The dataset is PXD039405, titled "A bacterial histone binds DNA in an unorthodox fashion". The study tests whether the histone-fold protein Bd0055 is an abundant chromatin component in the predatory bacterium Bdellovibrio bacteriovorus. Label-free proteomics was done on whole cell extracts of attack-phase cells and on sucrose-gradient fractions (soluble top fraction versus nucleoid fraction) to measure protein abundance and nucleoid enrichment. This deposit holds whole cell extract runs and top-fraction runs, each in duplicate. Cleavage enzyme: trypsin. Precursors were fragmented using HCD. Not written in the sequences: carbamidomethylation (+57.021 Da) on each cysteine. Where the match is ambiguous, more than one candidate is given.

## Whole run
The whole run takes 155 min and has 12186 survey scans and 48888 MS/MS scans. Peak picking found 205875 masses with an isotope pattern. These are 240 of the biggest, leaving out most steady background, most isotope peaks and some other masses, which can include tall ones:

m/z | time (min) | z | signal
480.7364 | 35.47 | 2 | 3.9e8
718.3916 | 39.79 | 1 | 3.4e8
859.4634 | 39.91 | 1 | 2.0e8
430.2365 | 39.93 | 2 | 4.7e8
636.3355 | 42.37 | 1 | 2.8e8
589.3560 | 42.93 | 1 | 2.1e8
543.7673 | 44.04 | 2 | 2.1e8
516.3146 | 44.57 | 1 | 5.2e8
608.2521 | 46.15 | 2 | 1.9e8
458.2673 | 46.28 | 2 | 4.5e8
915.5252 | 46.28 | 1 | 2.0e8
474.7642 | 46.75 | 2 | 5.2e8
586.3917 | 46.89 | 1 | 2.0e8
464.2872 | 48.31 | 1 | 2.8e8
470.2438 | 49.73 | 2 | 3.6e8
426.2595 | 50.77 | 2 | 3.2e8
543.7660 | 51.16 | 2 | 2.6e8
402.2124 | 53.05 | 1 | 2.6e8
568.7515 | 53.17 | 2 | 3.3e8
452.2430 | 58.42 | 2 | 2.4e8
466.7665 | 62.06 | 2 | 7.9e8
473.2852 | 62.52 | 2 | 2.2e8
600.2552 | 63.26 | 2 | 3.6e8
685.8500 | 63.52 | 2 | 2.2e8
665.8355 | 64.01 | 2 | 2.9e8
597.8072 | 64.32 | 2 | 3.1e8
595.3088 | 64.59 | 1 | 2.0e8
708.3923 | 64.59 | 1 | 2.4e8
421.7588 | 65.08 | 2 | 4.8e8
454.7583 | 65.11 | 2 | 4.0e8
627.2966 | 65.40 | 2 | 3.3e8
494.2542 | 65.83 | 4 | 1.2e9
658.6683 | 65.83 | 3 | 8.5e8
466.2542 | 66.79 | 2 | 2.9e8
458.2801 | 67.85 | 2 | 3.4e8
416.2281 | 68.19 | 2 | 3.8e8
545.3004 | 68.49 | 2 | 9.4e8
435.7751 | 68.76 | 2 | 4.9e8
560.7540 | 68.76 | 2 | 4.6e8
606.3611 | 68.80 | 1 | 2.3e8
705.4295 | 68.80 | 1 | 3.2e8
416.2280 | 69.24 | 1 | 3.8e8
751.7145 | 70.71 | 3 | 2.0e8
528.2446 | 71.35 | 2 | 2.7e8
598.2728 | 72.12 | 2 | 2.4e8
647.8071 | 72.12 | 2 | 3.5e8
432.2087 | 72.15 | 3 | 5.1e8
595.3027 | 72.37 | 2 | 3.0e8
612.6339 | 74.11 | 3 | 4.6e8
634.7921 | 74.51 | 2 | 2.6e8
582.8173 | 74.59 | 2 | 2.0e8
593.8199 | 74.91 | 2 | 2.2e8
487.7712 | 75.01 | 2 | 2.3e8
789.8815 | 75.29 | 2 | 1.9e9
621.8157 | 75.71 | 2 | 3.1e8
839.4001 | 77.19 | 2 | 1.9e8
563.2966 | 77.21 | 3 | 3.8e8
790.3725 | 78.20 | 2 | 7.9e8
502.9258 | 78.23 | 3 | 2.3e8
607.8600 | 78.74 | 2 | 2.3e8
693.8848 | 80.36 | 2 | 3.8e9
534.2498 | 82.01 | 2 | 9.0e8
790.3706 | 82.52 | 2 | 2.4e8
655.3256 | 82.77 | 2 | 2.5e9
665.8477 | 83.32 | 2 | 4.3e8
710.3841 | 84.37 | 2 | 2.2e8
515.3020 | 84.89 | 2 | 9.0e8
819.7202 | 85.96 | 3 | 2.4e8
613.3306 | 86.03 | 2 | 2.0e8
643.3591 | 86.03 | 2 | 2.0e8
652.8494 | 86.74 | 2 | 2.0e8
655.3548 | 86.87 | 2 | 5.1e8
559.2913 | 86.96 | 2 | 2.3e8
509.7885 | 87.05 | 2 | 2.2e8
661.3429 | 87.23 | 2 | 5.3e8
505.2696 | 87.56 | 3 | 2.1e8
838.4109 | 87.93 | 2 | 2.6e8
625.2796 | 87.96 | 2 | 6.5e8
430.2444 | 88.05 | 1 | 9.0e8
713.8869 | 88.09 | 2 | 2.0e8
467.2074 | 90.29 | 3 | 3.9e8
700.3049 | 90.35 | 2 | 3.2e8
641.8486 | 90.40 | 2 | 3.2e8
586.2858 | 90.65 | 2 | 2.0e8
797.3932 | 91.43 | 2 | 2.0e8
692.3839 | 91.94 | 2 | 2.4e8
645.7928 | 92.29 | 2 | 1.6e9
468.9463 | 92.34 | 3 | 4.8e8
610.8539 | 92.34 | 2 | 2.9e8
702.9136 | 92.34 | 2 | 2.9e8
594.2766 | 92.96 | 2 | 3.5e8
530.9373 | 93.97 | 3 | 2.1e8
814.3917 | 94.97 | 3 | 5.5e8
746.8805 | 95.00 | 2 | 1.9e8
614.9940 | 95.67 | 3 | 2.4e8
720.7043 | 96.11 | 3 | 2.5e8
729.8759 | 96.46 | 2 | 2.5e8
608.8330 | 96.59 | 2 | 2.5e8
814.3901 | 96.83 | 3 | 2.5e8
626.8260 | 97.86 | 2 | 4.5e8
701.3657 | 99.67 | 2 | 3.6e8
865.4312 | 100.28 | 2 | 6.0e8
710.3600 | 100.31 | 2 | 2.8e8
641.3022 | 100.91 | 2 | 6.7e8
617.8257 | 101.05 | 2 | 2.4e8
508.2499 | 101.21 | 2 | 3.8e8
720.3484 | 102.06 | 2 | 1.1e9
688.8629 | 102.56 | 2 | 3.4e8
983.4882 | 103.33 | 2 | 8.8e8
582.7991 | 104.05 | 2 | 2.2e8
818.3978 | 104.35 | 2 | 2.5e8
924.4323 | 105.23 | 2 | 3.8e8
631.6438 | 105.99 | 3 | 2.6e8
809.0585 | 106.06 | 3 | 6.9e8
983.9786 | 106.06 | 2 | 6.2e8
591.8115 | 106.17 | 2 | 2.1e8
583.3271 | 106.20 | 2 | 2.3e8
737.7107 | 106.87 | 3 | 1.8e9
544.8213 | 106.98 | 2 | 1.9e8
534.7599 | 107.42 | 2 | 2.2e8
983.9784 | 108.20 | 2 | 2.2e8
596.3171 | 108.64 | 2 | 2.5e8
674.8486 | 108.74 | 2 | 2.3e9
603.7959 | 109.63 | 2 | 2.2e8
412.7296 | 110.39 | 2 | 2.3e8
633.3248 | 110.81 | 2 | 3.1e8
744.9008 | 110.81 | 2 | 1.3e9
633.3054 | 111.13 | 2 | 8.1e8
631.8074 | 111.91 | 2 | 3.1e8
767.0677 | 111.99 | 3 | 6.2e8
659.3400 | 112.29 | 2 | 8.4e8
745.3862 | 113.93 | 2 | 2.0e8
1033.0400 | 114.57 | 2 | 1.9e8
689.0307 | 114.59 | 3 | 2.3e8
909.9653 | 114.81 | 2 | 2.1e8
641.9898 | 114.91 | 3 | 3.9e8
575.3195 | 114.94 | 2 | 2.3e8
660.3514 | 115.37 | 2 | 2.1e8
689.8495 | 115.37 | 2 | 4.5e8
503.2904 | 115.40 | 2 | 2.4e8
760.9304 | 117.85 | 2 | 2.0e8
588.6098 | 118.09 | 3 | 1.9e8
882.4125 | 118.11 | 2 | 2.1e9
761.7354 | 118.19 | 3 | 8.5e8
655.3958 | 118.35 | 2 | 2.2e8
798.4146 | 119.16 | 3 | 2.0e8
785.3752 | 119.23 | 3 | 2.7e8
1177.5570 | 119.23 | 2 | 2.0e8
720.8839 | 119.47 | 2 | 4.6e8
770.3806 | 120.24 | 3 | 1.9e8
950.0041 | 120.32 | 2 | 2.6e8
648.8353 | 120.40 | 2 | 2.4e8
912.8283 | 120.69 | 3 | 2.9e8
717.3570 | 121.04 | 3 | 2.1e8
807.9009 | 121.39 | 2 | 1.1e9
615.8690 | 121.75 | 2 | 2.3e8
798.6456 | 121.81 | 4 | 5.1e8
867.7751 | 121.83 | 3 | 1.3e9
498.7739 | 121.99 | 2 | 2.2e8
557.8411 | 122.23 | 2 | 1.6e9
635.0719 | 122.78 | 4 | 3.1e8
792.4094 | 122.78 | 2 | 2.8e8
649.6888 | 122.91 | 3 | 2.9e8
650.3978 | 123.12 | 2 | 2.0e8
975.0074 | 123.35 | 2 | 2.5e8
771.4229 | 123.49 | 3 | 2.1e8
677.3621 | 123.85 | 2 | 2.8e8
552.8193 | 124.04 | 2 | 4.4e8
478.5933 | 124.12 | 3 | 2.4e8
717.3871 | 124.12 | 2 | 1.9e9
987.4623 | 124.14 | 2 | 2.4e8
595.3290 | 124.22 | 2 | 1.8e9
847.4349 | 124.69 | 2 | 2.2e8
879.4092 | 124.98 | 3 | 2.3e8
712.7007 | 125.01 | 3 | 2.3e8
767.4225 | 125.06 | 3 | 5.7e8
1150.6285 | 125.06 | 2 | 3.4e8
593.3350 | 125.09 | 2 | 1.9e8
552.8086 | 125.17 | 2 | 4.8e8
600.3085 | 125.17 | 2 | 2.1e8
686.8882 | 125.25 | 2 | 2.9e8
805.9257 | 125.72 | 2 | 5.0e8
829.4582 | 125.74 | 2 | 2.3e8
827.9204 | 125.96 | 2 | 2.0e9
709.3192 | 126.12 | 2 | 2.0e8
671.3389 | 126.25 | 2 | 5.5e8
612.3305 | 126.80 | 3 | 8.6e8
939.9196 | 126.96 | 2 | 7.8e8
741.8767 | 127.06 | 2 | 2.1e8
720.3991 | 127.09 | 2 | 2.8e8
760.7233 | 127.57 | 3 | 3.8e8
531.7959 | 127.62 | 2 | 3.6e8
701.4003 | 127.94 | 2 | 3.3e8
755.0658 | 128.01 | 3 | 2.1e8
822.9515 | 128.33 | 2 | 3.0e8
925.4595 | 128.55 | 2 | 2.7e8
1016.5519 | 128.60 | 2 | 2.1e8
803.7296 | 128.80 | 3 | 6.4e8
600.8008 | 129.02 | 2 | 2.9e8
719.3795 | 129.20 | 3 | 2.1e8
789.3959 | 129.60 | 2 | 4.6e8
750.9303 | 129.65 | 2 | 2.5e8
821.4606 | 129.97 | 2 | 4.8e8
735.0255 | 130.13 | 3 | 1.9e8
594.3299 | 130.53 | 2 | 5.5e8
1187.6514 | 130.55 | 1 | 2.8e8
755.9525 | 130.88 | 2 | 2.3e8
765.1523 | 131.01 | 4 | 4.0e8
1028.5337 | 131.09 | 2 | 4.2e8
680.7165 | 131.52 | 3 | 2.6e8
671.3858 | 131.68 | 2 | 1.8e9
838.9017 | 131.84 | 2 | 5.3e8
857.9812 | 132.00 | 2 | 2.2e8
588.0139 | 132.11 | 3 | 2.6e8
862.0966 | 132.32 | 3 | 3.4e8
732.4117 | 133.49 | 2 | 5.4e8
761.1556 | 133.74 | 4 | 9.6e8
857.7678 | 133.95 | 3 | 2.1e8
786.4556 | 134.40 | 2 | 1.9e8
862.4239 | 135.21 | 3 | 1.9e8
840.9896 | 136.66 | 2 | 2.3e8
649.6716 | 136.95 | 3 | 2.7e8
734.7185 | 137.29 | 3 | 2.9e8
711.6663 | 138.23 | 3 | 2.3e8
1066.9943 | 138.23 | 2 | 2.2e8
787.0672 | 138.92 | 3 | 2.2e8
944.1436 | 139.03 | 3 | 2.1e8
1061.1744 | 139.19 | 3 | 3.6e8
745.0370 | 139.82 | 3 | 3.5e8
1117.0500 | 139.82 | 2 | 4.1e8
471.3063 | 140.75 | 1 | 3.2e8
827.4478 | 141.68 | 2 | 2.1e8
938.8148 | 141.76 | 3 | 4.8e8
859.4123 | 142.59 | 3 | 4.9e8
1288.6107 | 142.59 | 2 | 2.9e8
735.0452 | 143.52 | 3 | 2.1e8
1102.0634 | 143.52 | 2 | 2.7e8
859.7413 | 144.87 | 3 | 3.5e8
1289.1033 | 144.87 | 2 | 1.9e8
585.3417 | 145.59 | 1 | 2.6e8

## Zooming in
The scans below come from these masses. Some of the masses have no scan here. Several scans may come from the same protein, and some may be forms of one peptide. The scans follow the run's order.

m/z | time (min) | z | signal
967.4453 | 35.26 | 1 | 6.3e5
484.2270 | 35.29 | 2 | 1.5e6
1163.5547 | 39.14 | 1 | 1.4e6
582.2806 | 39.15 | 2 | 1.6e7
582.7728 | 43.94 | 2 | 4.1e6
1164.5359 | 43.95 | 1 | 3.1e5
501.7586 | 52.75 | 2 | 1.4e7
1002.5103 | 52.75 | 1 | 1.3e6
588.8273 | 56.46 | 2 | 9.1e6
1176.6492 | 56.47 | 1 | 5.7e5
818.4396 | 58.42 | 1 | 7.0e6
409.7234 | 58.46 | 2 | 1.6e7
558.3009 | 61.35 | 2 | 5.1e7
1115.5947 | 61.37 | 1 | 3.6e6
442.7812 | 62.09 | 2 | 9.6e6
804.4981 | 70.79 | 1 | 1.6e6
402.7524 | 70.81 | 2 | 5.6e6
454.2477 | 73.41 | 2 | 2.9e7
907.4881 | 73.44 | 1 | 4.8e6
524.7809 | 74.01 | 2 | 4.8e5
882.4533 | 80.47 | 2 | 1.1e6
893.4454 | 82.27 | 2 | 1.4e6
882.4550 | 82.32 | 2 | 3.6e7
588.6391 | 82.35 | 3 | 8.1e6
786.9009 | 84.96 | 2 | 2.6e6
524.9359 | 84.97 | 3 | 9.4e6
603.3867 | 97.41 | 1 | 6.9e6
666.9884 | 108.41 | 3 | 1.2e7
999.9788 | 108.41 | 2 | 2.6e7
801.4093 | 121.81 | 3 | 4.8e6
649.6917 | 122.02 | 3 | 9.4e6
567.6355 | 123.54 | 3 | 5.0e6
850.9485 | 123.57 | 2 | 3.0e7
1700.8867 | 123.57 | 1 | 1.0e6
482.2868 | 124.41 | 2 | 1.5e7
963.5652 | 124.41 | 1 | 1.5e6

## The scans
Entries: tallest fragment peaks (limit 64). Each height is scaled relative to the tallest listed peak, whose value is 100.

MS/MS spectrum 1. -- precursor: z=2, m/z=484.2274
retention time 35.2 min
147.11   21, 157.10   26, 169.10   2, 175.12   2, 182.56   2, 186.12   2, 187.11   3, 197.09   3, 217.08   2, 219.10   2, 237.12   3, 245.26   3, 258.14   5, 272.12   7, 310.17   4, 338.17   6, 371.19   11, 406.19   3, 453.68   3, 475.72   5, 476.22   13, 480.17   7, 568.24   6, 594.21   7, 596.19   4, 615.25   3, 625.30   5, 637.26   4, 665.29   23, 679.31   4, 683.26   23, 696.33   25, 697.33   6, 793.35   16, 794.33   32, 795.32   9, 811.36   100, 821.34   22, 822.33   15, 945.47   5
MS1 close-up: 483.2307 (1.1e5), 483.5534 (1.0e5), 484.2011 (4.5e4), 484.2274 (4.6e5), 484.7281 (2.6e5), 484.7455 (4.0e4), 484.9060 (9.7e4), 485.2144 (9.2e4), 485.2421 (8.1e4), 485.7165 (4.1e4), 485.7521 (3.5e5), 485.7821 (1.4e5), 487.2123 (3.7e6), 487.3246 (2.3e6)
Peak identities: y7 (811.36); y7-NH3 (794.33); b2 (157.10); y6 (696.33); b8 (821.34); y1 (147.11); y7-H2O (793.35); b3 (272.12); b6 (594.21); b5 (480.17); y2-NH3 (258.14); y5 (625.30); p-NH3²⁺ (475.72); y6-NH3 (679.31); y7²⁺ (406.19)
Sequences that fit:
1. GVDADNVQK + a sodium ion in place of a proton (+21.982 Da) (site open) - fairly high
Protein: Chalcone isomerase domain-containing protein (Bd1761, Q6MM80)

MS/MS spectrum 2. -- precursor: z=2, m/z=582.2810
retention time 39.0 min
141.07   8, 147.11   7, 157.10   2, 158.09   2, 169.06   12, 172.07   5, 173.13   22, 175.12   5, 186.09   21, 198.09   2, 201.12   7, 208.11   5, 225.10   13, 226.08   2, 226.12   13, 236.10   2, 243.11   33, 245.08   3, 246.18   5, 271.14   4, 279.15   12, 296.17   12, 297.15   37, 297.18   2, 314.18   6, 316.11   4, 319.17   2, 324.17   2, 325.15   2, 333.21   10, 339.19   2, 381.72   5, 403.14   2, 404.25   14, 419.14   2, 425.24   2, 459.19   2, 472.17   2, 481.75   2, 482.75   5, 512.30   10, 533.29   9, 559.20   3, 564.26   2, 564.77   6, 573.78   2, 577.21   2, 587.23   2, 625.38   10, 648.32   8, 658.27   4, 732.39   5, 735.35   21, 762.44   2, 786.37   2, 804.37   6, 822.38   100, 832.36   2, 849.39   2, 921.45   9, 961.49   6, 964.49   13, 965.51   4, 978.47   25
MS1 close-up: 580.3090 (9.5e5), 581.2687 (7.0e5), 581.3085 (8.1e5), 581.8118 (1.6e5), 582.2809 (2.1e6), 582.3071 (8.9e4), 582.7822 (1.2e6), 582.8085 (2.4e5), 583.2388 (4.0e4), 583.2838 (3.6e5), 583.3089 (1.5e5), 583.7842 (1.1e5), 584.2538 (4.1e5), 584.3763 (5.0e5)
Peak identities: y8 (822.38); b3 (243.11); y10 (978.47); y7 (735.35); b2 (186.09); y4 (404.25); b3-H2O (225.10); b2-NH3 (169.06); y3 (333.21); y5 (533.29); y9 (921.45); y6 (648.32); y1 (147.11); y8-H2O (804.37); y2 (246.18); internal-NG (172.07); internal-DEA (316.11); internal-NGV (271.14); internal-DE (245.08); b4-NH3 (325.15); internal-SDEA (403.14); b4-H2O (324.17); internal-SSDE (419.14); a2 (158.09); b3-NH3 (226.08); internal-GV (157.10)
Sequences that fit:
1. ANGVSSDEASVK - high
Protein: Chalcone isomerase domain-containing protein (Bd1761, Q6MM80)

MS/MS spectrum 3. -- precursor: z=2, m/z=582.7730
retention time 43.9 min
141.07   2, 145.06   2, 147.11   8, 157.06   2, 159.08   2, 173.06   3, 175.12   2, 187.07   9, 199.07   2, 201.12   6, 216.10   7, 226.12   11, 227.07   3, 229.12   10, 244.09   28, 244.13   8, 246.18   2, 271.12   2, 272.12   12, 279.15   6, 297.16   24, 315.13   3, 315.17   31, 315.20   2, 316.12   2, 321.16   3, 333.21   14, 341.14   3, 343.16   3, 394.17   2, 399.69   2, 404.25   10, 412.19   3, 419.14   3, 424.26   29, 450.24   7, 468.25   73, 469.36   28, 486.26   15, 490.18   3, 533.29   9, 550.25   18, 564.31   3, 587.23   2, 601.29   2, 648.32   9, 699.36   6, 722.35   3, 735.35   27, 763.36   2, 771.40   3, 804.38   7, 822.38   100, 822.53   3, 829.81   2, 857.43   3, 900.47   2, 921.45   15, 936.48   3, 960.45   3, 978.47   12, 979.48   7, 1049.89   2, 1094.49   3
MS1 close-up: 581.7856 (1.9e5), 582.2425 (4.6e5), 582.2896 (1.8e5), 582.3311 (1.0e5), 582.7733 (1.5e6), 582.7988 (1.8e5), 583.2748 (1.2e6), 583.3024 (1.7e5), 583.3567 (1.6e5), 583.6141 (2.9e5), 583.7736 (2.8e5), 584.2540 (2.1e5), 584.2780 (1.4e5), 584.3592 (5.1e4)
Relative to scan 2, this peptide measures about 0.98 Da heavier. Recurring here: that scan's y3, y4, y5, y6, y7, y8, y9 and y10. Moved by the same mass: that scan's b2 to 187.07, b3 to 244.09.
Peak identities: y8 (822.38); a4 (315.17); b3 (244.09); y7 (735.35); y9 (921.45); y3 (333.21); y10 (978.47); internal-N[+0.9840]GV (272.12); internal-GVS-H2O (226.12); y4 (404.25); b2 (187.07); y6 (648.32); y5 (533.29); y1 (147.11); internal-GVS (244.13); a3 (216.10); y8-H2O (804.38); internal-N[+0.9840]G (173.06); b3-NH3 (227.07); b5-H2O (412.19); b4 (343.16); y10-H2O (960.45); internal-SSDE (419.14); y2 (246.18); internal-DEA (316.12); internal-N[+0.9840]G-CO (145.06); y3-H2O (315.20); a2 (159.08)
Sequences that fit:
1. AN[+0.9840]GVSSDEASVK - fairly high
Protein: Chalcone isomerase domain-containing protein (Bd1761, Q6MM80)

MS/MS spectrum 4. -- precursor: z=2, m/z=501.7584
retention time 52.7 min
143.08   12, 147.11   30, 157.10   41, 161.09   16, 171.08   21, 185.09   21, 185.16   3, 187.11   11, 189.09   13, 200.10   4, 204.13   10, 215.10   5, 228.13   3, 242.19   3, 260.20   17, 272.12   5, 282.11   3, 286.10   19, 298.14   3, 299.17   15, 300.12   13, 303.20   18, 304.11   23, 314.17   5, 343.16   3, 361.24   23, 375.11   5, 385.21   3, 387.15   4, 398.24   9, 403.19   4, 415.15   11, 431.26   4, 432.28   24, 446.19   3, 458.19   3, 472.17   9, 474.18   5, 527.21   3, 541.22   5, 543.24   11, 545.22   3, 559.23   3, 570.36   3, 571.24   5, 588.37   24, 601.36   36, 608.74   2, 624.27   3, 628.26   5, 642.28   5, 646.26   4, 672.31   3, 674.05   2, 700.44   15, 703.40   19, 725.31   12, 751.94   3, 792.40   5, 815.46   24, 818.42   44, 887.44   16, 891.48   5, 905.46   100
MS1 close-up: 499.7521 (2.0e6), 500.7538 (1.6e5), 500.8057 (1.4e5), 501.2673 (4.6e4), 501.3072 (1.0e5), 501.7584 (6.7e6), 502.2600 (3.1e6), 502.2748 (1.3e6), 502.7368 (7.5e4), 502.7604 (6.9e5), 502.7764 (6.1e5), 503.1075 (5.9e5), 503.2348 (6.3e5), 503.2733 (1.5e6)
Peak identities: y9 (905.46); y8 (818.42); a2 (157.10); y1 (147.11); y4 (432.28); y6 (588.37); y3 (361.24); b2 (185.09); y7 (703.40); y2 (260.20); y9-H2O (887.44); b3 (300.12); b8-H2O (725.31); b4 (415.15); a6 (543.24); b5 (472.17); a3 (272.12); internal-SDDG (375.11); b7 (642.28); b6 (571.24); a4 (387.15); y2-H2O (242.19); y6-H2O (570.36); b3-H2O (282.11); b7-H2O (624.27); internal-GVA (228.13); internal-DGVA (343.16)
Sequences that fit:
1. PSDDGVATLK - high
Protein: Chalcone isomerase domain-containing protein (Bd1761, Q6MM80)

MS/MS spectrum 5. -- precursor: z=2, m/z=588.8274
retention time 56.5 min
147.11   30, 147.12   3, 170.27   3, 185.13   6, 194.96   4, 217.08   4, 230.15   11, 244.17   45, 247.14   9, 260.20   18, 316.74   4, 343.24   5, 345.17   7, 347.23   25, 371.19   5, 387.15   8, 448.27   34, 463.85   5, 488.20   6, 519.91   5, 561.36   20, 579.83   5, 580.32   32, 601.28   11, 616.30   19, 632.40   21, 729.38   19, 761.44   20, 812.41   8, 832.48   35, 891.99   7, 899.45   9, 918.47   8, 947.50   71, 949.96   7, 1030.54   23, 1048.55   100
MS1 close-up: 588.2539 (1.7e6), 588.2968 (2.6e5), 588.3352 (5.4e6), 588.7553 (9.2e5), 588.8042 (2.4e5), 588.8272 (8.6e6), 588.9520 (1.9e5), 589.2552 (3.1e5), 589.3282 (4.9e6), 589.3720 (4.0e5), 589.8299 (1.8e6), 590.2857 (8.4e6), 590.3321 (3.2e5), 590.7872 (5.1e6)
Peak identities: y10 (1048.55); y9 (947.50); y8 (832.48); y4 (448.27); p-NH3²⁺ (580.32); y1 (147.11); y3 (347.23); b10 (1030.54); y6 (632.40); y7 (761.44); y5 (561.36); b6 (616.30); b7 (729.38); y2 (260.20); b2 (230.15); b9-H2O (899.45); internal-DAEA (387.15); b8-H2O (812.41); b3 (345.17); internal-AL (185.13); p-H2O²⁺ (579.83); internal-TD (217.08)
Sequences that fit:
1. KTDAEALTSLK - high
Protein: Chalcone isomerase domain-containing protein (Bd1761, Q6MM80)

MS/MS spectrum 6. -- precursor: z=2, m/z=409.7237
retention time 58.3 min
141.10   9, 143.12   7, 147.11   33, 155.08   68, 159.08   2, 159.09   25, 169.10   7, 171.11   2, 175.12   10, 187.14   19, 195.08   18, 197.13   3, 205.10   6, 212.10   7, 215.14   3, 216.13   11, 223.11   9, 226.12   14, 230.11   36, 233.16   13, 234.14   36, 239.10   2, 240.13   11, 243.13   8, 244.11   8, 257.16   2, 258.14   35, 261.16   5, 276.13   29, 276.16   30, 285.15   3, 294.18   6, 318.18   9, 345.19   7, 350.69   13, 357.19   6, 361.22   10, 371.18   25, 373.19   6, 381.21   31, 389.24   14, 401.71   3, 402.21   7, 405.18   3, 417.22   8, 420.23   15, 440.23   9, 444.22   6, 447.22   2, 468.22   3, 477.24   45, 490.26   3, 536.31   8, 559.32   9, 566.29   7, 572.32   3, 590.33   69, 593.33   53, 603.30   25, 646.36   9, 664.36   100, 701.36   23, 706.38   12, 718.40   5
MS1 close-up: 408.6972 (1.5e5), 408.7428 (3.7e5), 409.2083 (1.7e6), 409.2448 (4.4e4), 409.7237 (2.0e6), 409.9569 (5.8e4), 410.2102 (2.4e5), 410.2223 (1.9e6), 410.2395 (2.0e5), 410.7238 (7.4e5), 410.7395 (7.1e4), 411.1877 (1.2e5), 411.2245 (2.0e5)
Peak identities: y6 (664.36); b2 (155.08); y5 (593.33); y2-H2O (258.14); y1 (147.11); y7²⁺ (381.21); y2 (276.16); internal-AGF (276.13); y3 (389.24); b3 (226.12); internal-GFI (318.18); y4 (536.31); internal-PAGF (373.19); internal-GFIE (447.22)
Sequences that fit:
1. GPAGFIEK - high
Protein: Chalcone isomerase domain-containing protein (Bd1761, Q6MM80)

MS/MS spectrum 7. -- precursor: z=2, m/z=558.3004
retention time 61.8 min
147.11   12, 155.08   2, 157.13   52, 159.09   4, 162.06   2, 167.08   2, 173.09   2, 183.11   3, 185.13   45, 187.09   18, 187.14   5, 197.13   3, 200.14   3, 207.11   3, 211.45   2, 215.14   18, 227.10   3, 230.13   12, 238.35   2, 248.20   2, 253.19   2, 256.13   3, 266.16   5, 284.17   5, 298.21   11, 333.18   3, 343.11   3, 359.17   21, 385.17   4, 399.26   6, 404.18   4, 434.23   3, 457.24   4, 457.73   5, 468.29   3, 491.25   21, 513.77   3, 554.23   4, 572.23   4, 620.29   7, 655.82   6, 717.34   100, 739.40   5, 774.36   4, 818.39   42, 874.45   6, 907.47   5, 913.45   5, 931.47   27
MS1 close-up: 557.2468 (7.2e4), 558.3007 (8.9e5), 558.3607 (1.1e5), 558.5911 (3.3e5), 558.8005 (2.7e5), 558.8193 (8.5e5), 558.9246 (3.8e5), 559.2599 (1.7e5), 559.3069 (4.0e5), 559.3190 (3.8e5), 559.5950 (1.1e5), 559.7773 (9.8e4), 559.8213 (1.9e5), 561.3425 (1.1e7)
Peak identities: y7 (717.34); a2 (157.13); b2 (185.13); y8 (818.39); y9 (931.47); y5 (491.25); y7²⁺ (359.17); internal-LT (215.14); y1 (147.11); b3 (298.21); y6 (620.29); b4 (399.26); internal-LT-CO (187.14); y9-NH3²⁺ (457.73); y9-H2O (913.45); y9-H2O²⁺ (457.24); internal-TPEG (385.17); y10-H2O²⁺ (513.77); y4 (434.23); internal-LT-H2O (197.13); internal-PE (227.10); y3 (333.18)
Sequences that fit:
1. ALLTPEGTGEK - high
Protein: Chalcone isomerase domain-containing protein (Bd1761, Q6MM80)

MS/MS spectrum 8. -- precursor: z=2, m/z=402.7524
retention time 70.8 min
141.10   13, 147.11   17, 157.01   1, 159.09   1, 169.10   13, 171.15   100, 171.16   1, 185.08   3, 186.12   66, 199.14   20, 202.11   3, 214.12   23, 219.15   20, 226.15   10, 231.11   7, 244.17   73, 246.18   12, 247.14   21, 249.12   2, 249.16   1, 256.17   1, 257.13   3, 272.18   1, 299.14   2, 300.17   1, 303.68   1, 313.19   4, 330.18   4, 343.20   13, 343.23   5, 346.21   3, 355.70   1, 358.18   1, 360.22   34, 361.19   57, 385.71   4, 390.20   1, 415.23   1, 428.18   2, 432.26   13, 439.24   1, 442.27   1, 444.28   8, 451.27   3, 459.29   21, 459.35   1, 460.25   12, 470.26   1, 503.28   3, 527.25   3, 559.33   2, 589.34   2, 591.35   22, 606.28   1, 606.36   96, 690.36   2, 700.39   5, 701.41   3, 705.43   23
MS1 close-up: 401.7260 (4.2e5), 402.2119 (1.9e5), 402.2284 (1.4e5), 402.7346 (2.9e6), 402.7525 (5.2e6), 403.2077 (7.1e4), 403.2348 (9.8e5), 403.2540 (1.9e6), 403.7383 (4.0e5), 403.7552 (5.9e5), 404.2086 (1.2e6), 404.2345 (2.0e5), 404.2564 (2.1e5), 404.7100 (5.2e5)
Peak identities: a2 (171.15); y5 (606.36); y3 (360.22); y6 (705.43); y4 (459.29); internal-VF (247.14); internal-VF-CO (219.15); b2 (199.14); y1 (147.11); y3-NH3 (343.20); y2 (246.18); internal-VNV (313.19); b3 (346.21); y5-NH3 (589.34); y4-NH3 (442.27); y5²⁺ (303.68)
Sequences that fit:
1. VVFVNVK - high
Protein: Chalcone isomerase domain-containing protein (Bd1761, Q6MM80)
Probably mixed in: NVFTVPK [z=2] - b2 (214.12); y2 (244.17); y3 (343.23); b3 (361.19); y4 (444.28); y5 (591.35)

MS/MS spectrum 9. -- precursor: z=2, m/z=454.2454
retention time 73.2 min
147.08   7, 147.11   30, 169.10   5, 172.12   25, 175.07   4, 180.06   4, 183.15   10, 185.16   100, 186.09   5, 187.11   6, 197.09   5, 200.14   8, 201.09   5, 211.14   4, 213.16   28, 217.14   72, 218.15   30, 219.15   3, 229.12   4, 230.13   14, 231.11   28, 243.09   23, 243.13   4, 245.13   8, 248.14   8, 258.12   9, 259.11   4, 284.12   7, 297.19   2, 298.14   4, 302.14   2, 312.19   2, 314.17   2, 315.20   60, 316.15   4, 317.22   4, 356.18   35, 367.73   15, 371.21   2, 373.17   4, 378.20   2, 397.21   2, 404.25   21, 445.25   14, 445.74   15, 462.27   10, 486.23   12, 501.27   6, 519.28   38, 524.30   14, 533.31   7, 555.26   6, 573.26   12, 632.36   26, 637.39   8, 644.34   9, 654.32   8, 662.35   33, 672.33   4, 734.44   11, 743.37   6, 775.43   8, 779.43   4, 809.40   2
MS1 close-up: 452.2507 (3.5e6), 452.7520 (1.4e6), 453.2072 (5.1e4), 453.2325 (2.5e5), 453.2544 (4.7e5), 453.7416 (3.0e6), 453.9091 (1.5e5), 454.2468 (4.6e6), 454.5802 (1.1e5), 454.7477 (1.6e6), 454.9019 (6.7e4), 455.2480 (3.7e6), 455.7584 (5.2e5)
Peak identities: y5 (519.28); y1 (147.11); y2 (218.15); y6 (632.36); y4 (404.25); p-H2O²⁺ (445.25); b5-H2O (573.26); b4-H2O (486.23); b2-H2O (258.12); a2 (248.14); y2-H2O (200.14); internal-DSV-H2O (284.12); b7-H2O (743.37); y5-H2O (501.27); b6-H2O (672.33); b2-NH3 (259.11); internal-LDS-H2O (298.14); internal-DSVA (373.17); y3 (317.22); internal-LDS (316.15); y7 (779.43); internal-DSV (302.14); b3-H2O (371.21)
Sequences that fit:
1. QFLDSVAK - fairly high
Protein: Chalcone isomerase domain-containing protein (Bd1761, Q6MM80)

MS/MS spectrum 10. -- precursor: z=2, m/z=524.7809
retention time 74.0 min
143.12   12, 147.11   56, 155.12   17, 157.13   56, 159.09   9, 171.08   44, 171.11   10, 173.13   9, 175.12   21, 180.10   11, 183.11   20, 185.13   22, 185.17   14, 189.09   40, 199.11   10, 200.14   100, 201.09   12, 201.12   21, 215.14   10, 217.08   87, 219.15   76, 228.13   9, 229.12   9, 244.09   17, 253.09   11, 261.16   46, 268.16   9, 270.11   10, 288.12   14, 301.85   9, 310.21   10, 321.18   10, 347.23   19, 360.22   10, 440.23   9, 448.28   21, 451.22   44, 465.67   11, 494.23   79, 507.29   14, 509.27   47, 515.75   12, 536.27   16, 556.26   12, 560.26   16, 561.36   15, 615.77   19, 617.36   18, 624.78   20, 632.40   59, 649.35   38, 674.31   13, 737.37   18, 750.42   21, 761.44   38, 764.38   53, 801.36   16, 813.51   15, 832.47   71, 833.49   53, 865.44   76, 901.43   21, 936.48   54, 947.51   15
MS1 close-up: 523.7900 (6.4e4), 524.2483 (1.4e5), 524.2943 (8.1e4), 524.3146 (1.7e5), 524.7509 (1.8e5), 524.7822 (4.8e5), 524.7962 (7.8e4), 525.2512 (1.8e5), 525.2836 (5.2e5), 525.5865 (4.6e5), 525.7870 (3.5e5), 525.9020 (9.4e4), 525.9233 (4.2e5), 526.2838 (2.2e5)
Against scan 5, this peptide measures about 128.09 Da lighter. Recurring here: scan 5's y1, y3, y4, y5, y6, y7, y8 and y9. Moved by the same mass: scan 5's b3 to 217.08 (b2 here).
Peak identities: b2 (217.08); y8 (832.47); y6 (632.40); y1 (147.11); a2 (189.09); y7 (761.44); y4 (448.28); y3 (347.23); y9 (947.51); y5 (561.36); b3 (288.12); b3-H2O (270.11)
Sequences that fit:
1. TDAEALTSLK - high
Protein: Chalcone isomerase domain-containing protein (Bd1761, Q6MM80)
Probably mixed in: NLVESMHDISQSSK [z=3] - b2 (228.13); y3 (321.18); y5 (536.27); y6 (649.35); y7 (764.38); y8 (901.43)

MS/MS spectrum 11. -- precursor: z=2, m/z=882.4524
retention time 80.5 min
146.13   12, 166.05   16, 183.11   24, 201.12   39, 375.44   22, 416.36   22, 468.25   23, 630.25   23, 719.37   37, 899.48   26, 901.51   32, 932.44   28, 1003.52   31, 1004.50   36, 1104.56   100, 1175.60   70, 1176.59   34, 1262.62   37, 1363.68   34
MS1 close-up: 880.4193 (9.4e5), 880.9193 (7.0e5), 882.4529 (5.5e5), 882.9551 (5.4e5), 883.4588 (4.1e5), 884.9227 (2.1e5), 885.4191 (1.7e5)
Peak identities: y10 (1104.56); y11 (1175.60); b2 (201.12); y12 (1262.62); y6 (719.37); y13 (1363.68); y9 (1003.52); b2-H2O (183.11)
Sequences that fit:
1. VTLSTSATANVENESLK - fairly high
Protein: Chalcone isomerase domain-containing protein (Bd1761, Q6MM80)

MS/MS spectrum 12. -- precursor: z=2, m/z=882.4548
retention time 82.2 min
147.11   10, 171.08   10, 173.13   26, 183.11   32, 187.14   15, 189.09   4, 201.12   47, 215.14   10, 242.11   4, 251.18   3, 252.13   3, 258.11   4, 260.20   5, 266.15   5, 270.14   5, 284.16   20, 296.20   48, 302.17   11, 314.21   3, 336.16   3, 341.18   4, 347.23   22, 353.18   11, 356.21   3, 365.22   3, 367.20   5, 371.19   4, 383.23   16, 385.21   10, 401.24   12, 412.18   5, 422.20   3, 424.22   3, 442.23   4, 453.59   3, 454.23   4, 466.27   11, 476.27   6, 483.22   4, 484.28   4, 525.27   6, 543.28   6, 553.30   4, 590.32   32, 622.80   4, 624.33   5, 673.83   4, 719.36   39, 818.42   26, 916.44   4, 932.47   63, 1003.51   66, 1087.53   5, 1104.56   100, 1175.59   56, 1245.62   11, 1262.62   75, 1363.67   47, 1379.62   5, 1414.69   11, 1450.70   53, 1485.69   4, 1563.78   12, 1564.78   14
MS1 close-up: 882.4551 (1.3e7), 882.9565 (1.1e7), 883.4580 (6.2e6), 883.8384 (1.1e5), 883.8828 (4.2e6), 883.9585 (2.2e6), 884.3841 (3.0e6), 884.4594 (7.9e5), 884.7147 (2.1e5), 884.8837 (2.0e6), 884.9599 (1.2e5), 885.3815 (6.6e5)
Same precursor as scan 11, but 2 min later. The peaks in common include that scan's b2, y6, y9, y10, y11, y12 and y13.
Peak identities: y10 (1104.56); y12 (1262.62); y9 (1003.51); y8 (932.47); y11 (1175.59); y14 (1450.70); b3-H2O (296.20); b2 (201.12); y13 (1363.67); y6 (719.36); y5 (590.32); b2-H2O (183.11); a2 (173.13); y7 (818.42); y3 (347.23); internal-TLS-H2O (284.16); b4-H2O (383.23); internal-TL-CO (187.14); y15 13C (1564.78); b4 (401.24); y15 (1563.78); internal-TLS (302.17); internal-ST-H2O (171.08); internal-TL (215.14); y1 (147.11); y4 (476.27); y2 (260.20); y10-NH3 (1087.53); b5-H2O (484.28); y12-H2O²⁺ (622.80); internal-ST (189.09); y13-NH3²⁺ (673.83); b3 (314.21)
Sequences that fit:
1. VTLSTSATANVENESLK - high
Protein: Chalcone isomerase domain-containing protein (Bd1761, Q6MM80)

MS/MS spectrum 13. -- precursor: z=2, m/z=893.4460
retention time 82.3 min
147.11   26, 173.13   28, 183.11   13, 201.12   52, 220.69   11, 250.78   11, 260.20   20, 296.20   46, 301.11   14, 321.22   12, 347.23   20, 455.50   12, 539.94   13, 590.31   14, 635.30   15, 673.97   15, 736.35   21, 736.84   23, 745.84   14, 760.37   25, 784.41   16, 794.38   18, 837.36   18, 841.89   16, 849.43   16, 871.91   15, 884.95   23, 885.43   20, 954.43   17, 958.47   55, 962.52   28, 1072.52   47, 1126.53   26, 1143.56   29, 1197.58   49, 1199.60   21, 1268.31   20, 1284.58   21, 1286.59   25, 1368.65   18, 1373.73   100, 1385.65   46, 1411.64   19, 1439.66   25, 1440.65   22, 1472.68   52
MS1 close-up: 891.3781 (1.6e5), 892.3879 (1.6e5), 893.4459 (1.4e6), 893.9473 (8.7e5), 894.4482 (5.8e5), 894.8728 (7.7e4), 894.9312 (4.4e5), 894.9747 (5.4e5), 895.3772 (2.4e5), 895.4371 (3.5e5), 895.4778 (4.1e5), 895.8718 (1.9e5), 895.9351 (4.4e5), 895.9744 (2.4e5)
Against scan 12, this peptide measures about 21.98 Da heavier. Shared peaks include that scan's b2, y1, y2, y3 and y5. Moved by the same mass: scan 12's y10 to 1126.53, y11 to 1197.58, y12 to 1284.58, y13 to 1385.65, y14 to 1472.68.
Peak identities: y14 (1472.68); b2 (201.12); y11 (1197.58); y13 (1385.65); b3-H2O (296.20); a2 (173.13); y10 (1126.53); y1 (147.11); b14 (1439.66); y14²⁺ (736.84); p-NH3²⁺ (884.95); y12 (1284.58); y2 (260.20); y3 (347.23); y13-NH3 (1368.65); y5 (590.31); b2-H2O (183.11)
Sequences that fit:
1. VTLSTSATANVENESLK with a sodium ion in place of a proton (+21.982 Da); the site is not settled - fairly high
Protein: Chalcone isomerase domain-containing protein (Bd1761, Q6MM80)

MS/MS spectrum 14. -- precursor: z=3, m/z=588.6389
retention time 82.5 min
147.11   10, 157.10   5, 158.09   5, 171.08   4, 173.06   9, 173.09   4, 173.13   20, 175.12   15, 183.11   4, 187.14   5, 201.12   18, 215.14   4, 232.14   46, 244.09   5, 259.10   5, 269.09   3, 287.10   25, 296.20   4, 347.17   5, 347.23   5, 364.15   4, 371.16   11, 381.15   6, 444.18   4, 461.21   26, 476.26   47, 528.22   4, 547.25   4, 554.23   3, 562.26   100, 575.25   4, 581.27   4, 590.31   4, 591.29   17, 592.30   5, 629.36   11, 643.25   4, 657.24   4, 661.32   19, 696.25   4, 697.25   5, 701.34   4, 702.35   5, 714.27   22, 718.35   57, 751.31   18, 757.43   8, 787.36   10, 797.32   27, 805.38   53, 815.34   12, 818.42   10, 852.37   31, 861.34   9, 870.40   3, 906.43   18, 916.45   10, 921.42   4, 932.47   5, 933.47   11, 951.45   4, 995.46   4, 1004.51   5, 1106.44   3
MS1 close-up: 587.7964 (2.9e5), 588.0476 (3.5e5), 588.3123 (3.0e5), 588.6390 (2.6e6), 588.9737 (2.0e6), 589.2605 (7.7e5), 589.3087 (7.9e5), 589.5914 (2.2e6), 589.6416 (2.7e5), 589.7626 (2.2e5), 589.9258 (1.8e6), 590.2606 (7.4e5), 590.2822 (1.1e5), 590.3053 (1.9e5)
Same neutral mass as scan 12, at another charge and at about the same time. Recurring here: that scan's b2, y1, y3, y5, y7 and y8.
Peak identities: a2 (173.13); b2 (201.12); y1 (147.11); y7 (818.42); y3 (347.23); y8 (932.47); y6-H2O (701.34); y5 (590.31); b3-H2O (296.20); b2-H2O (183.11)
Sequences that fit:
1. VTLSTSATANVENESLK - fairly high
Protein: Chalcone isomerase domain-containing protein (Bd1761, Q6MM80)

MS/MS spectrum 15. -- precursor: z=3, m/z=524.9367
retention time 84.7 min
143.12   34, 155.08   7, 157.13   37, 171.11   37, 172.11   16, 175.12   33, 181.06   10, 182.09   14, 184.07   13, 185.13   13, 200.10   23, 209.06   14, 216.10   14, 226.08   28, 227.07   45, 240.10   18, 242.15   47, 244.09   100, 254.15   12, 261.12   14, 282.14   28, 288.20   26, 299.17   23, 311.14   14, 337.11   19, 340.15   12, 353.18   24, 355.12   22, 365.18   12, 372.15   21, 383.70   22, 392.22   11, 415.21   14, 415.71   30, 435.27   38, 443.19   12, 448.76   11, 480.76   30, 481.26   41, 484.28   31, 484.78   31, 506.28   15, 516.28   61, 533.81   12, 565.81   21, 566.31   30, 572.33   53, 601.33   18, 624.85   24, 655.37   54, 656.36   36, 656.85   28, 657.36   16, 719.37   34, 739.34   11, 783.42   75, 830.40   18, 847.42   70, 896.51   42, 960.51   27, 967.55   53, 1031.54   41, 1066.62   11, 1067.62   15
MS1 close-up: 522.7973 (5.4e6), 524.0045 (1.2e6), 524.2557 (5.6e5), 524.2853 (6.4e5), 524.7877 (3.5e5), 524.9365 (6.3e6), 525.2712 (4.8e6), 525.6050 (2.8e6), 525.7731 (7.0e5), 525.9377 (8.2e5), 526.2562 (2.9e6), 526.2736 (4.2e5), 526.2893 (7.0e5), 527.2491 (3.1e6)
Peak identities: b2 (244.09); y6-CH4SO (783.42); y6 (847.42); y8²⁺ (516.28); y5-CH4SO (655.37); y4 (572.33); y8-CH4SO (967.55); internal-IQ (242.15); b2-NH3 (227.07); y7-CH4SO (896.51); y8 (1031.54); y3 (435.27); internal-AV (171.11); internal-AI-CO (157.13); y5 (719.37); internal-AV-CO (143.12); y1 (175.12); y8-CH4SO²⁺ 13C (484.78); y8-CH4SO²⁺ (484.28); y7²⁺ (480.76); y6-NH3²⁺ (415.71); y9²⁺ 13C (566.31); y11-NH3²⁺ (656.85); b2-H2O (226.08); y7 (960.51); y2 (288.20); internal-QA (200.10); internal-QAV (299.17); b3-NH3 (355.12); y9²⁺ (565.81); b3 (372.15); y10²⁺ (601.33); y6-NH3 (830.40); internal-QA-CO (172.11); a2 (216.10); internal-AI (185.13); b4 (443.19); y9-CH4SO²⁺ (533.81); y7-CH4SO²⁺ (448.76); y9-CH4SO (1066.62)
Sequences that fit:
1. DQQAVAIQM[+15.9949]HFLR - high
Protein: Chalcone isomerase domain-containing protein (Bd1761, Q6MM80)

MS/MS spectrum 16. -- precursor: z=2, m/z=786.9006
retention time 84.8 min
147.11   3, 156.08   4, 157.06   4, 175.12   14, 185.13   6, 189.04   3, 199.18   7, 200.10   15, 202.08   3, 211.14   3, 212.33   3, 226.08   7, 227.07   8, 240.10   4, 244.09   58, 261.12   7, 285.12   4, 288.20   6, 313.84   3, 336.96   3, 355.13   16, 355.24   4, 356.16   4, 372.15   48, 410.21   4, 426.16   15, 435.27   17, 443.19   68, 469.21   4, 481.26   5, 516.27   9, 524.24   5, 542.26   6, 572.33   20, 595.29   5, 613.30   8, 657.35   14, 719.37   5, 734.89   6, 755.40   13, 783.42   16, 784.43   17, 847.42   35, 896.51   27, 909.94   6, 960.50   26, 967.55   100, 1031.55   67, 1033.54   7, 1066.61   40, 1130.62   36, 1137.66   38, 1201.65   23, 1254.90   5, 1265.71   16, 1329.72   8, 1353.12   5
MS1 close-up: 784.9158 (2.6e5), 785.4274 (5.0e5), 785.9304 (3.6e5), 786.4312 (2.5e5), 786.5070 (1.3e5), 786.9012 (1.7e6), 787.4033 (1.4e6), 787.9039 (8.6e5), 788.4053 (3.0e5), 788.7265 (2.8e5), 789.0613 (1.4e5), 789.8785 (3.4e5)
The same neutral mass as scan 15, at another charge and at about the same time. Recurring here: scan 15's y2, y3, y4, y5, y6, y7, y8 and y8²⁺.
Peak identities: y8-CH4SO (967.55); b4 (443.19); y8 (1031.55); b2 (244.09); b3 (372.15); y9-CH4SO (1066.61); y10-CH4SO (1137.66); y9 (1130.62); y6 (847.42); y7-CH4SO (896.51); y7 (960.50); y10 (1201.65); y4 (572.33); y3 (435.27); y11-CH4SO (1265.71); b3-NH3 (355.13); y6-CH4SO (783.42); b4-NH3 (426.16); internal-QA (200.10); y1 (175.12); y8²⁺ (516.27); b6 (613.30); b2-NH3 (227.07); y11 (1329.72); b2-H2O (226.08); y2 (288.20); b5 (542.26); internal-AI (185.13); b6-H2O (595.29); y5 (719.37); b5-H2O (524.24)
Sequences that fit:
1. DQQAVAIQM[+15.9949]HFLR - high
Protein: Chalcone isomerase domain-containing protein (Bd1761, Q6MM80)

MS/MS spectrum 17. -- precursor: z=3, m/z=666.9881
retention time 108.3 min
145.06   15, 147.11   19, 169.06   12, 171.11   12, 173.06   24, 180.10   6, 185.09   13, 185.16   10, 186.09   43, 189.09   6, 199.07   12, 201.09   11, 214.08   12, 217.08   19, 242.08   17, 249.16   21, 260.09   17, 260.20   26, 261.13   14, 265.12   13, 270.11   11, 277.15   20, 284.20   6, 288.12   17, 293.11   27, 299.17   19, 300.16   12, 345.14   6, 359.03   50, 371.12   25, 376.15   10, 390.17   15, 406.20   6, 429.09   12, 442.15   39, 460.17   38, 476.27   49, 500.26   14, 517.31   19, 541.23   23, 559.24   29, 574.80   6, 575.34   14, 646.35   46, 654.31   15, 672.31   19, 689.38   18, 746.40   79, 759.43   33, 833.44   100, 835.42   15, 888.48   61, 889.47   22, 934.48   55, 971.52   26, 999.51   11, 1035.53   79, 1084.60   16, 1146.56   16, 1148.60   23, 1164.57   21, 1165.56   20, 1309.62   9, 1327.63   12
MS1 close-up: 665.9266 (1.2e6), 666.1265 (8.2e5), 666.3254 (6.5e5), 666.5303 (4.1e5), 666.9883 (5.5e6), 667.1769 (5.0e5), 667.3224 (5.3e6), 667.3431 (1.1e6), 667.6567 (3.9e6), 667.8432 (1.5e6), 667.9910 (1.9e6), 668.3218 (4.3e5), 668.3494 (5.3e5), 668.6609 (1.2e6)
Peak identities: y8 (833.44); y7 (746.40); y10 (1035.53); y9 (934.48); y4 (476.27); b5-H2O (442.15); b5 (460.17); b6 (559.24); internal-YE (293.11); y2 (260.20); b4-H2O (371.12); b2 (173.06); b6-H2O (541.23); y11 (1164.57); internal-LY-CO (249.16); internal-LY (277.15); b7 (672.31); internal-SE (217.08); y1 (147.11); y6 (689.38); b3 (260.09); b3-H2O (242.08); internal-SEA (288.12); y11-H2O (1146.56); b7-H2O (654.31); a2 (145.06); y5 (575.34); internal-YE-CO (265.12); internal-EAV (300.16); internal-SE-H2O (199.07); y12 (1327.63); internal-AV (171.11); internal-EA (201.09); internal-SEA-H2O (270.11); y12-H2O (1309.62); internal-TS (189.09); internal-GSEA (345.14); internal-LYE (406.20); internal-AVL (284.20)
Sequences that fit:
1. DGSEAVLYETTSGNVSEIK - high
Protein: Chalcone isomerase domain-containing protein (Bd1761, Q6MM80)
Probably mixed in: GQLM[+15.9949]EIESALAR [z=2] - b2 (186.09); b3 (299.17); y5 (517.31); y6 (646.35); y7 (759.43); y8 (888.48); y10 (1148.60)

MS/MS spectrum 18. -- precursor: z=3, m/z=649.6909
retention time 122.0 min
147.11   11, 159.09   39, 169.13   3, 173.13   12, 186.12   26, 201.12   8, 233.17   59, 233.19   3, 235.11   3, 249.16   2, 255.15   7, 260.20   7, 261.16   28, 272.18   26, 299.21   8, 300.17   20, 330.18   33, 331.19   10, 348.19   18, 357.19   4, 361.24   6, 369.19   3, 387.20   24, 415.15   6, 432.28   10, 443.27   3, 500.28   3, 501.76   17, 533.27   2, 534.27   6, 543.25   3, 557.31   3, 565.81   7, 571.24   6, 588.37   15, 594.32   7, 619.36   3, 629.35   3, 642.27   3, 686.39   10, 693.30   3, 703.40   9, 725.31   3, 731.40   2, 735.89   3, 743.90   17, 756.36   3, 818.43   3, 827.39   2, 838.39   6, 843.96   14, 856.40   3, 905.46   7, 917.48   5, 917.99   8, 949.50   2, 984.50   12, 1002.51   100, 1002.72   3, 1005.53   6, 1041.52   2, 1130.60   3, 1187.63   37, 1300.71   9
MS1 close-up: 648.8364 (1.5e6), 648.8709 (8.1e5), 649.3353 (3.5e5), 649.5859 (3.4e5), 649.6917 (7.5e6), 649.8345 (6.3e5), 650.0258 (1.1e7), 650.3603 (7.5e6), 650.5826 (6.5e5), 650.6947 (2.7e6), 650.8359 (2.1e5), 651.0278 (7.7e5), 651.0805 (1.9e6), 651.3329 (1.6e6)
Against scan 4, this peptide measures about 944.55 Da heavier. Shared peaks include scan 4's y1, y2, y3, y4, y6, y7, y8 and y9.
Peak identities: y10 (1002.51); a2 (233.17); imm(W) (159.09); y12 (1187.63); b3-H2O (330.18); b2 (261.16); internal-GK (186.12); internal-IW-CO (272.18); internal-SIW (387.20); internal-IW (300.17); b3 (348.19); y14²⁺ (743.90); y10²⁺ (501.76); y6 (588.37); y16²⁺ (843.96); internal-SI-CO (173.13); y10-H2O (984.50); y1 (147.11); y4 (432.28); y7 (703.40); y13 (1300.71); internal-LGK (299.21); internal-SI (201.12); y17²⁺ 13C (917.99); y12²⁺ (594.32); y9 (905.46); y2 (260.20); y11²⁺ (565.81); internal-FSIW (534.27); internal-PSDD (415.15); y3 (361.24); internal-PSDDGV (571.24); y17²⁺ (917.48); internal-WLG (357.19); internal-FS (235.11); b4-H2O (443.27); y11 (1130.60); y8 (818.43); internal-SIWL (500.28); b5-H2O (629.35); internal-SIW-H2O (369.19)
Sequences that fit:
1. IFSIWLGKPSDDGVATLK - high
Protein: Chalcone isomerase domain-containing protein (Bd1761, Q6MM80)

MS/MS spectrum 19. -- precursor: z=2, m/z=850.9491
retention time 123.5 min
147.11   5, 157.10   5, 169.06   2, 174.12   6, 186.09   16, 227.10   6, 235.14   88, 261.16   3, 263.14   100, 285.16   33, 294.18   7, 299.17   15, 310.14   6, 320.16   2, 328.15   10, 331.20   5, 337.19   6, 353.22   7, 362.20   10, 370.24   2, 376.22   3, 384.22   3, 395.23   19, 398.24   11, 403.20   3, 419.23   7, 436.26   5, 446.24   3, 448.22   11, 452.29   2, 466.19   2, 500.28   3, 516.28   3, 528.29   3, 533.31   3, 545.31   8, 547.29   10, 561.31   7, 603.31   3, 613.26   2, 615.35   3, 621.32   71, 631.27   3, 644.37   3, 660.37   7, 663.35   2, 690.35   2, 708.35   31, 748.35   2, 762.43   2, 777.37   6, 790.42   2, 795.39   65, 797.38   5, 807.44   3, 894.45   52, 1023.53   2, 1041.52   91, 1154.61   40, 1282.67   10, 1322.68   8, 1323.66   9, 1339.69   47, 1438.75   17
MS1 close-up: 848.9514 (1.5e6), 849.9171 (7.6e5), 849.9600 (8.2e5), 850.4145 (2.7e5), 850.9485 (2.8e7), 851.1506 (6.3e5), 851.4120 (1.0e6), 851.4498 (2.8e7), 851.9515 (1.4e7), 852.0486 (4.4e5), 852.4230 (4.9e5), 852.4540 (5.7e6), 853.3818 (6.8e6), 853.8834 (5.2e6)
Peak identities: b2 (263.14); y9 (1041.52); a2 (235.14); y5 (621.32); y7 (795.39); y8 (894.45); y12 (1339.69); y10 (1154.61); internal-VGQ (285.16); y6 (708.35); y3 (395.23); y13 (1438.75); internal-GQ (186.09); internal-GQL (299.17); internal-VGQL (398.24); internal-YVGQ (448.22); internal-PET (328.15); b3 (362.20); b5 (547.29); y11 (1282.67); y2 (294.18); b6 (660.37); b4 (419.23); internal-PET-H2O (310.14); internal-PE (227.10); y7-H2O (777.37); internal-VG (157.10); y1 (147.11); internal-LF (261.16); y5-H2O (603.31); b7 (807.44); internal-GQLF (446.24); y6-H2O (690.35); internal-YVG (320.16)
Sequences that fit:
1. VYVGQLFVSSPETFK - high
Protein: Chalcone isomerase domain-containing protein (Bd1761, Q6MM80)

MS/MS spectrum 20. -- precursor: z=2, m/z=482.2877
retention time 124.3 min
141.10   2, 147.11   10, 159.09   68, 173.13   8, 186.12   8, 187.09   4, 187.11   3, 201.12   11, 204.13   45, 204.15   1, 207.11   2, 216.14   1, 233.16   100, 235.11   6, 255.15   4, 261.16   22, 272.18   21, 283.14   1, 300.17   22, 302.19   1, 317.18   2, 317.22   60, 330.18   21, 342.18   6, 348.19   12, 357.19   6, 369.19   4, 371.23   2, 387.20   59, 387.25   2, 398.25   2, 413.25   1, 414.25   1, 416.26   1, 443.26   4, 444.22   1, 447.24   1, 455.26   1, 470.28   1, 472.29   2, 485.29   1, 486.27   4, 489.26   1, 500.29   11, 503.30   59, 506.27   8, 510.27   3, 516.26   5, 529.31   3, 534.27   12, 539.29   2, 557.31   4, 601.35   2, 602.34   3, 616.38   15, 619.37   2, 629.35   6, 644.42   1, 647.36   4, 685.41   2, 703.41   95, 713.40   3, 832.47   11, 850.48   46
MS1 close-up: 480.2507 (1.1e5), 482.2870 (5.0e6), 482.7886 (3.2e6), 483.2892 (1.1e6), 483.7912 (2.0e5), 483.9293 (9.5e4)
Against scan 18, this peptide measures about 983.49 Da lighter. Shared peaks include scan 18's b2, b3 and y1. Moved by the same mass: scan 18's y13 to 317.22 (y3 here).
Peak identities: a2 (233.16); y6 (703.41); imm(W) (159.09); y3 (317.22); internal-SIW (387.20); y4 (503.30); y7 (850.48); y2 (204.13); internal-IW (300.17); b2 (261.16); b3-H2O (330.18); internal-IW-CO (272.18); y5 (616.38); internal-FSIW (534.27); b3 (348.19); internal-SIWL (500.29); internal-SI (201.12); y7-H2O (832.47); y1 (147.11); internal-SI-CO (173.13); y2-H2O (186.12); internal-FS (235.11); internal-WLG (357.19); b5-H2O (629.35); internal-SIW-H2O (369.19); b5 (647.36); y4-NH3 (486.27); b4-H2O (443.26); y2-NH3 (187.11); y6-H2O (685.41); internal-FS-CO (207.11); internal-IWL (413.25); y4-H2O (485.29)
Sequences that fit:
1. IFSIWLGK - high
Protein: Chalcone isomerase domain-containing protein (Bd1761, Q6MM80)

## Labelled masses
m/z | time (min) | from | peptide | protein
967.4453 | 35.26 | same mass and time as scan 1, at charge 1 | GVDADNVQK, carrying a sodium ion in place of a proton (+21.982 Da) at an undetermined site | Chalcone isomerase domain-containing protein (Q6MM80)
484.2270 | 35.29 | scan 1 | GVDADNVQK plus a sodium ion in place of a proton (+21.982 Da), site not determined | Chalcone isomerase domain-containing protein (Q6MM80)
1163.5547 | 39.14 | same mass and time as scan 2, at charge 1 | ANGVSSDEASVK | Chalcone isomerase domain-containing protein (Q6MM80)
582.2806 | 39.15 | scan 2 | ANGVSSDEASVK | Chalcone isomerase domain-containing protein (Q6MM80)
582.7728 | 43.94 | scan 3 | AN[+0.9840]GVSSDEASVK | Chalcone isomerase domain-containing protein (Q6MM80)
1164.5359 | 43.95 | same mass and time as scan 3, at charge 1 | AN[+0.9840]GVSSDEASVK | Chalcone isomerase domain-containing protein (Q6MM80)
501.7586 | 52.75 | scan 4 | PSDDGVATLK | Chalcone isomerase domain-containing protein (Q6MM80)
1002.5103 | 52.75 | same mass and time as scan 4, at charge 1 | PSDDGVATLK | Chalcone isomerase domain-containing protein (Q6MM80)
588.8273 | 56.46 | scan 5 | KTDAEALTSLK | Chalcone isomerase domain-containing protein (Q6MM80)
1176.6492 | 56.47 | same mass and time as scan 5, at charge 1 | KTDAEALTSLK | Chalcone isomerase domain-containing protein (Q6MM80)
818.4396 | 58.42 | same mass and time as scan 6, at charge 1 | GPAGFIEK | Chalcone isomerase domain-containing protein (Q6MM80)
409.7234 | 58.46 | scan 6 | GPAGFIEK | Chalcone isomerase domain-containing protein (Q6MM80)
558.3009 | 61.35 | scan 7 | ALLTPEGTGEK | Chalcone isomerase domain-containing protein (Q6MM80)
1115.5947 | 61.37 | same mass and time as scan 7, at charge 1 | ALLTPEGTGEK | Chalcone isomerase domain-containing protein (Q6MM80)
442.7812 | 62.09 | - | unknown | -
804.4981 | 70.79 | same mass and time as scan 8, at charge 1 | VVFVNVK | Chalcone isomerase domain-containing protein (Q6MM80)
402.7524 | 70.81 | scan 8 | VVFVNVK | Chalcone isomerase domain-containing protein (Q6MM80)
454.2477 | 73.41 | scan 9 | QFLDSVAK | Chalcone isomerase domain-containing protein (Q6MM80)
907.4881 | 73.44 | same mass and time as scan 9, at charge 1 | QFLDSVAK | Chalcone isomerase domain-containing protein (Q6MM80)
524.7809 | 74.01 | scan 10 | TDAEALTSLK | Chalcone isomerase domain-containing protein (Q6MM80)
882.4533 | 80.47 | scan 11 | VTLSTSATANVENESLK | Chalcone isomerase domain-containing protein (Q6MM80)
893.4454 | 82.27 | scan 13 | VTLSTSATANVENESLK and a sodium ion in place of a proton (+21.982 Da), position not fixed by the fragments | Chalcone isomerase domain-containing protein (Q6MM80)
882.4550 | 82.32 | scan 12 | VTLSTSATANVENESLK | Chalcone isomerase domain-containing protein (Q6MM80)
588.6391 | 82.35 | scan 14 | VTLSTSATANVENESLK | Chalcone isomerase domain-containing protein (Q6MM80)
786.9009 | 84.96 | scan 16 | DQQAVAIQM[+15.9949]HFLR | Chalcone isomerase domain-containing protein (Q6MM80)
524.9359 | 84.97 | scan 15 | DQQAVAIQM[+15.9949]HFLR | Chalcone isomerase domain-containing protein (Q6MM80)
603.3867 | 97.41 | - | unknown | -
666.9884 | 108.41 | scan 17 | DGSEAVLYETTSGNVSEIK | Chalcone isomerase domain-containing protein (Q6MM80)
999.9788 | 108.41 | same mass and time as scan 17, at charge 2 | DGSEAVLYETTSGNVSEIK | Chalcone isomerase domain-containing protein (Q6MM80)
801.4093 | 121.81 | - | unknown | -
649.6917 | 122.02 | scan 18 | IFSIWLGKPSDDGVATLK | Chalcone isomerase domain-containing protein (Q6MM80)
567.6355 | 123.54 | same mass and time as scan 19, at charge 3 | VYVGQLFVSSPETFK | Chalcone isomerase domain-containing protein (Q6MM80)
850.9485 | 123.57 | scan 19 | VYVGQLFVSSPETFK | Chalcone isomerase domain-containing protein (Q6MM80)
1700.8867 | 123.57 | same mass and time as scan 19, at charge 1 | VYVGQLFVSSPETFK | Chalcone isomerase domain-containing protein (Q6MM80)
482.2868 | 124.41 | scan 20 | IFSIWLGK | Chalcone isomerase domain-containing protein (Q6MM80)
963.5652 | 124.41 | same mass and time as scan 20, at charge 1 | IFSIWLGK | Chalcone isomerase domain-containing protein (Q6MM80)

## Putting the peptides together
- Scans 1, 2, 3, 4, 5, 6, 7, 8, 9, 10, 11, 12, 13, 14, 15, 16, 17, 18, 19 and 20: 15 peptides of Chalcone isomerase domain-containing protein (Bd1761, Q6MM80). These scans cover residues 39-49, 53-69, 82-136, 144-163 and 182-226 of its 232 residues.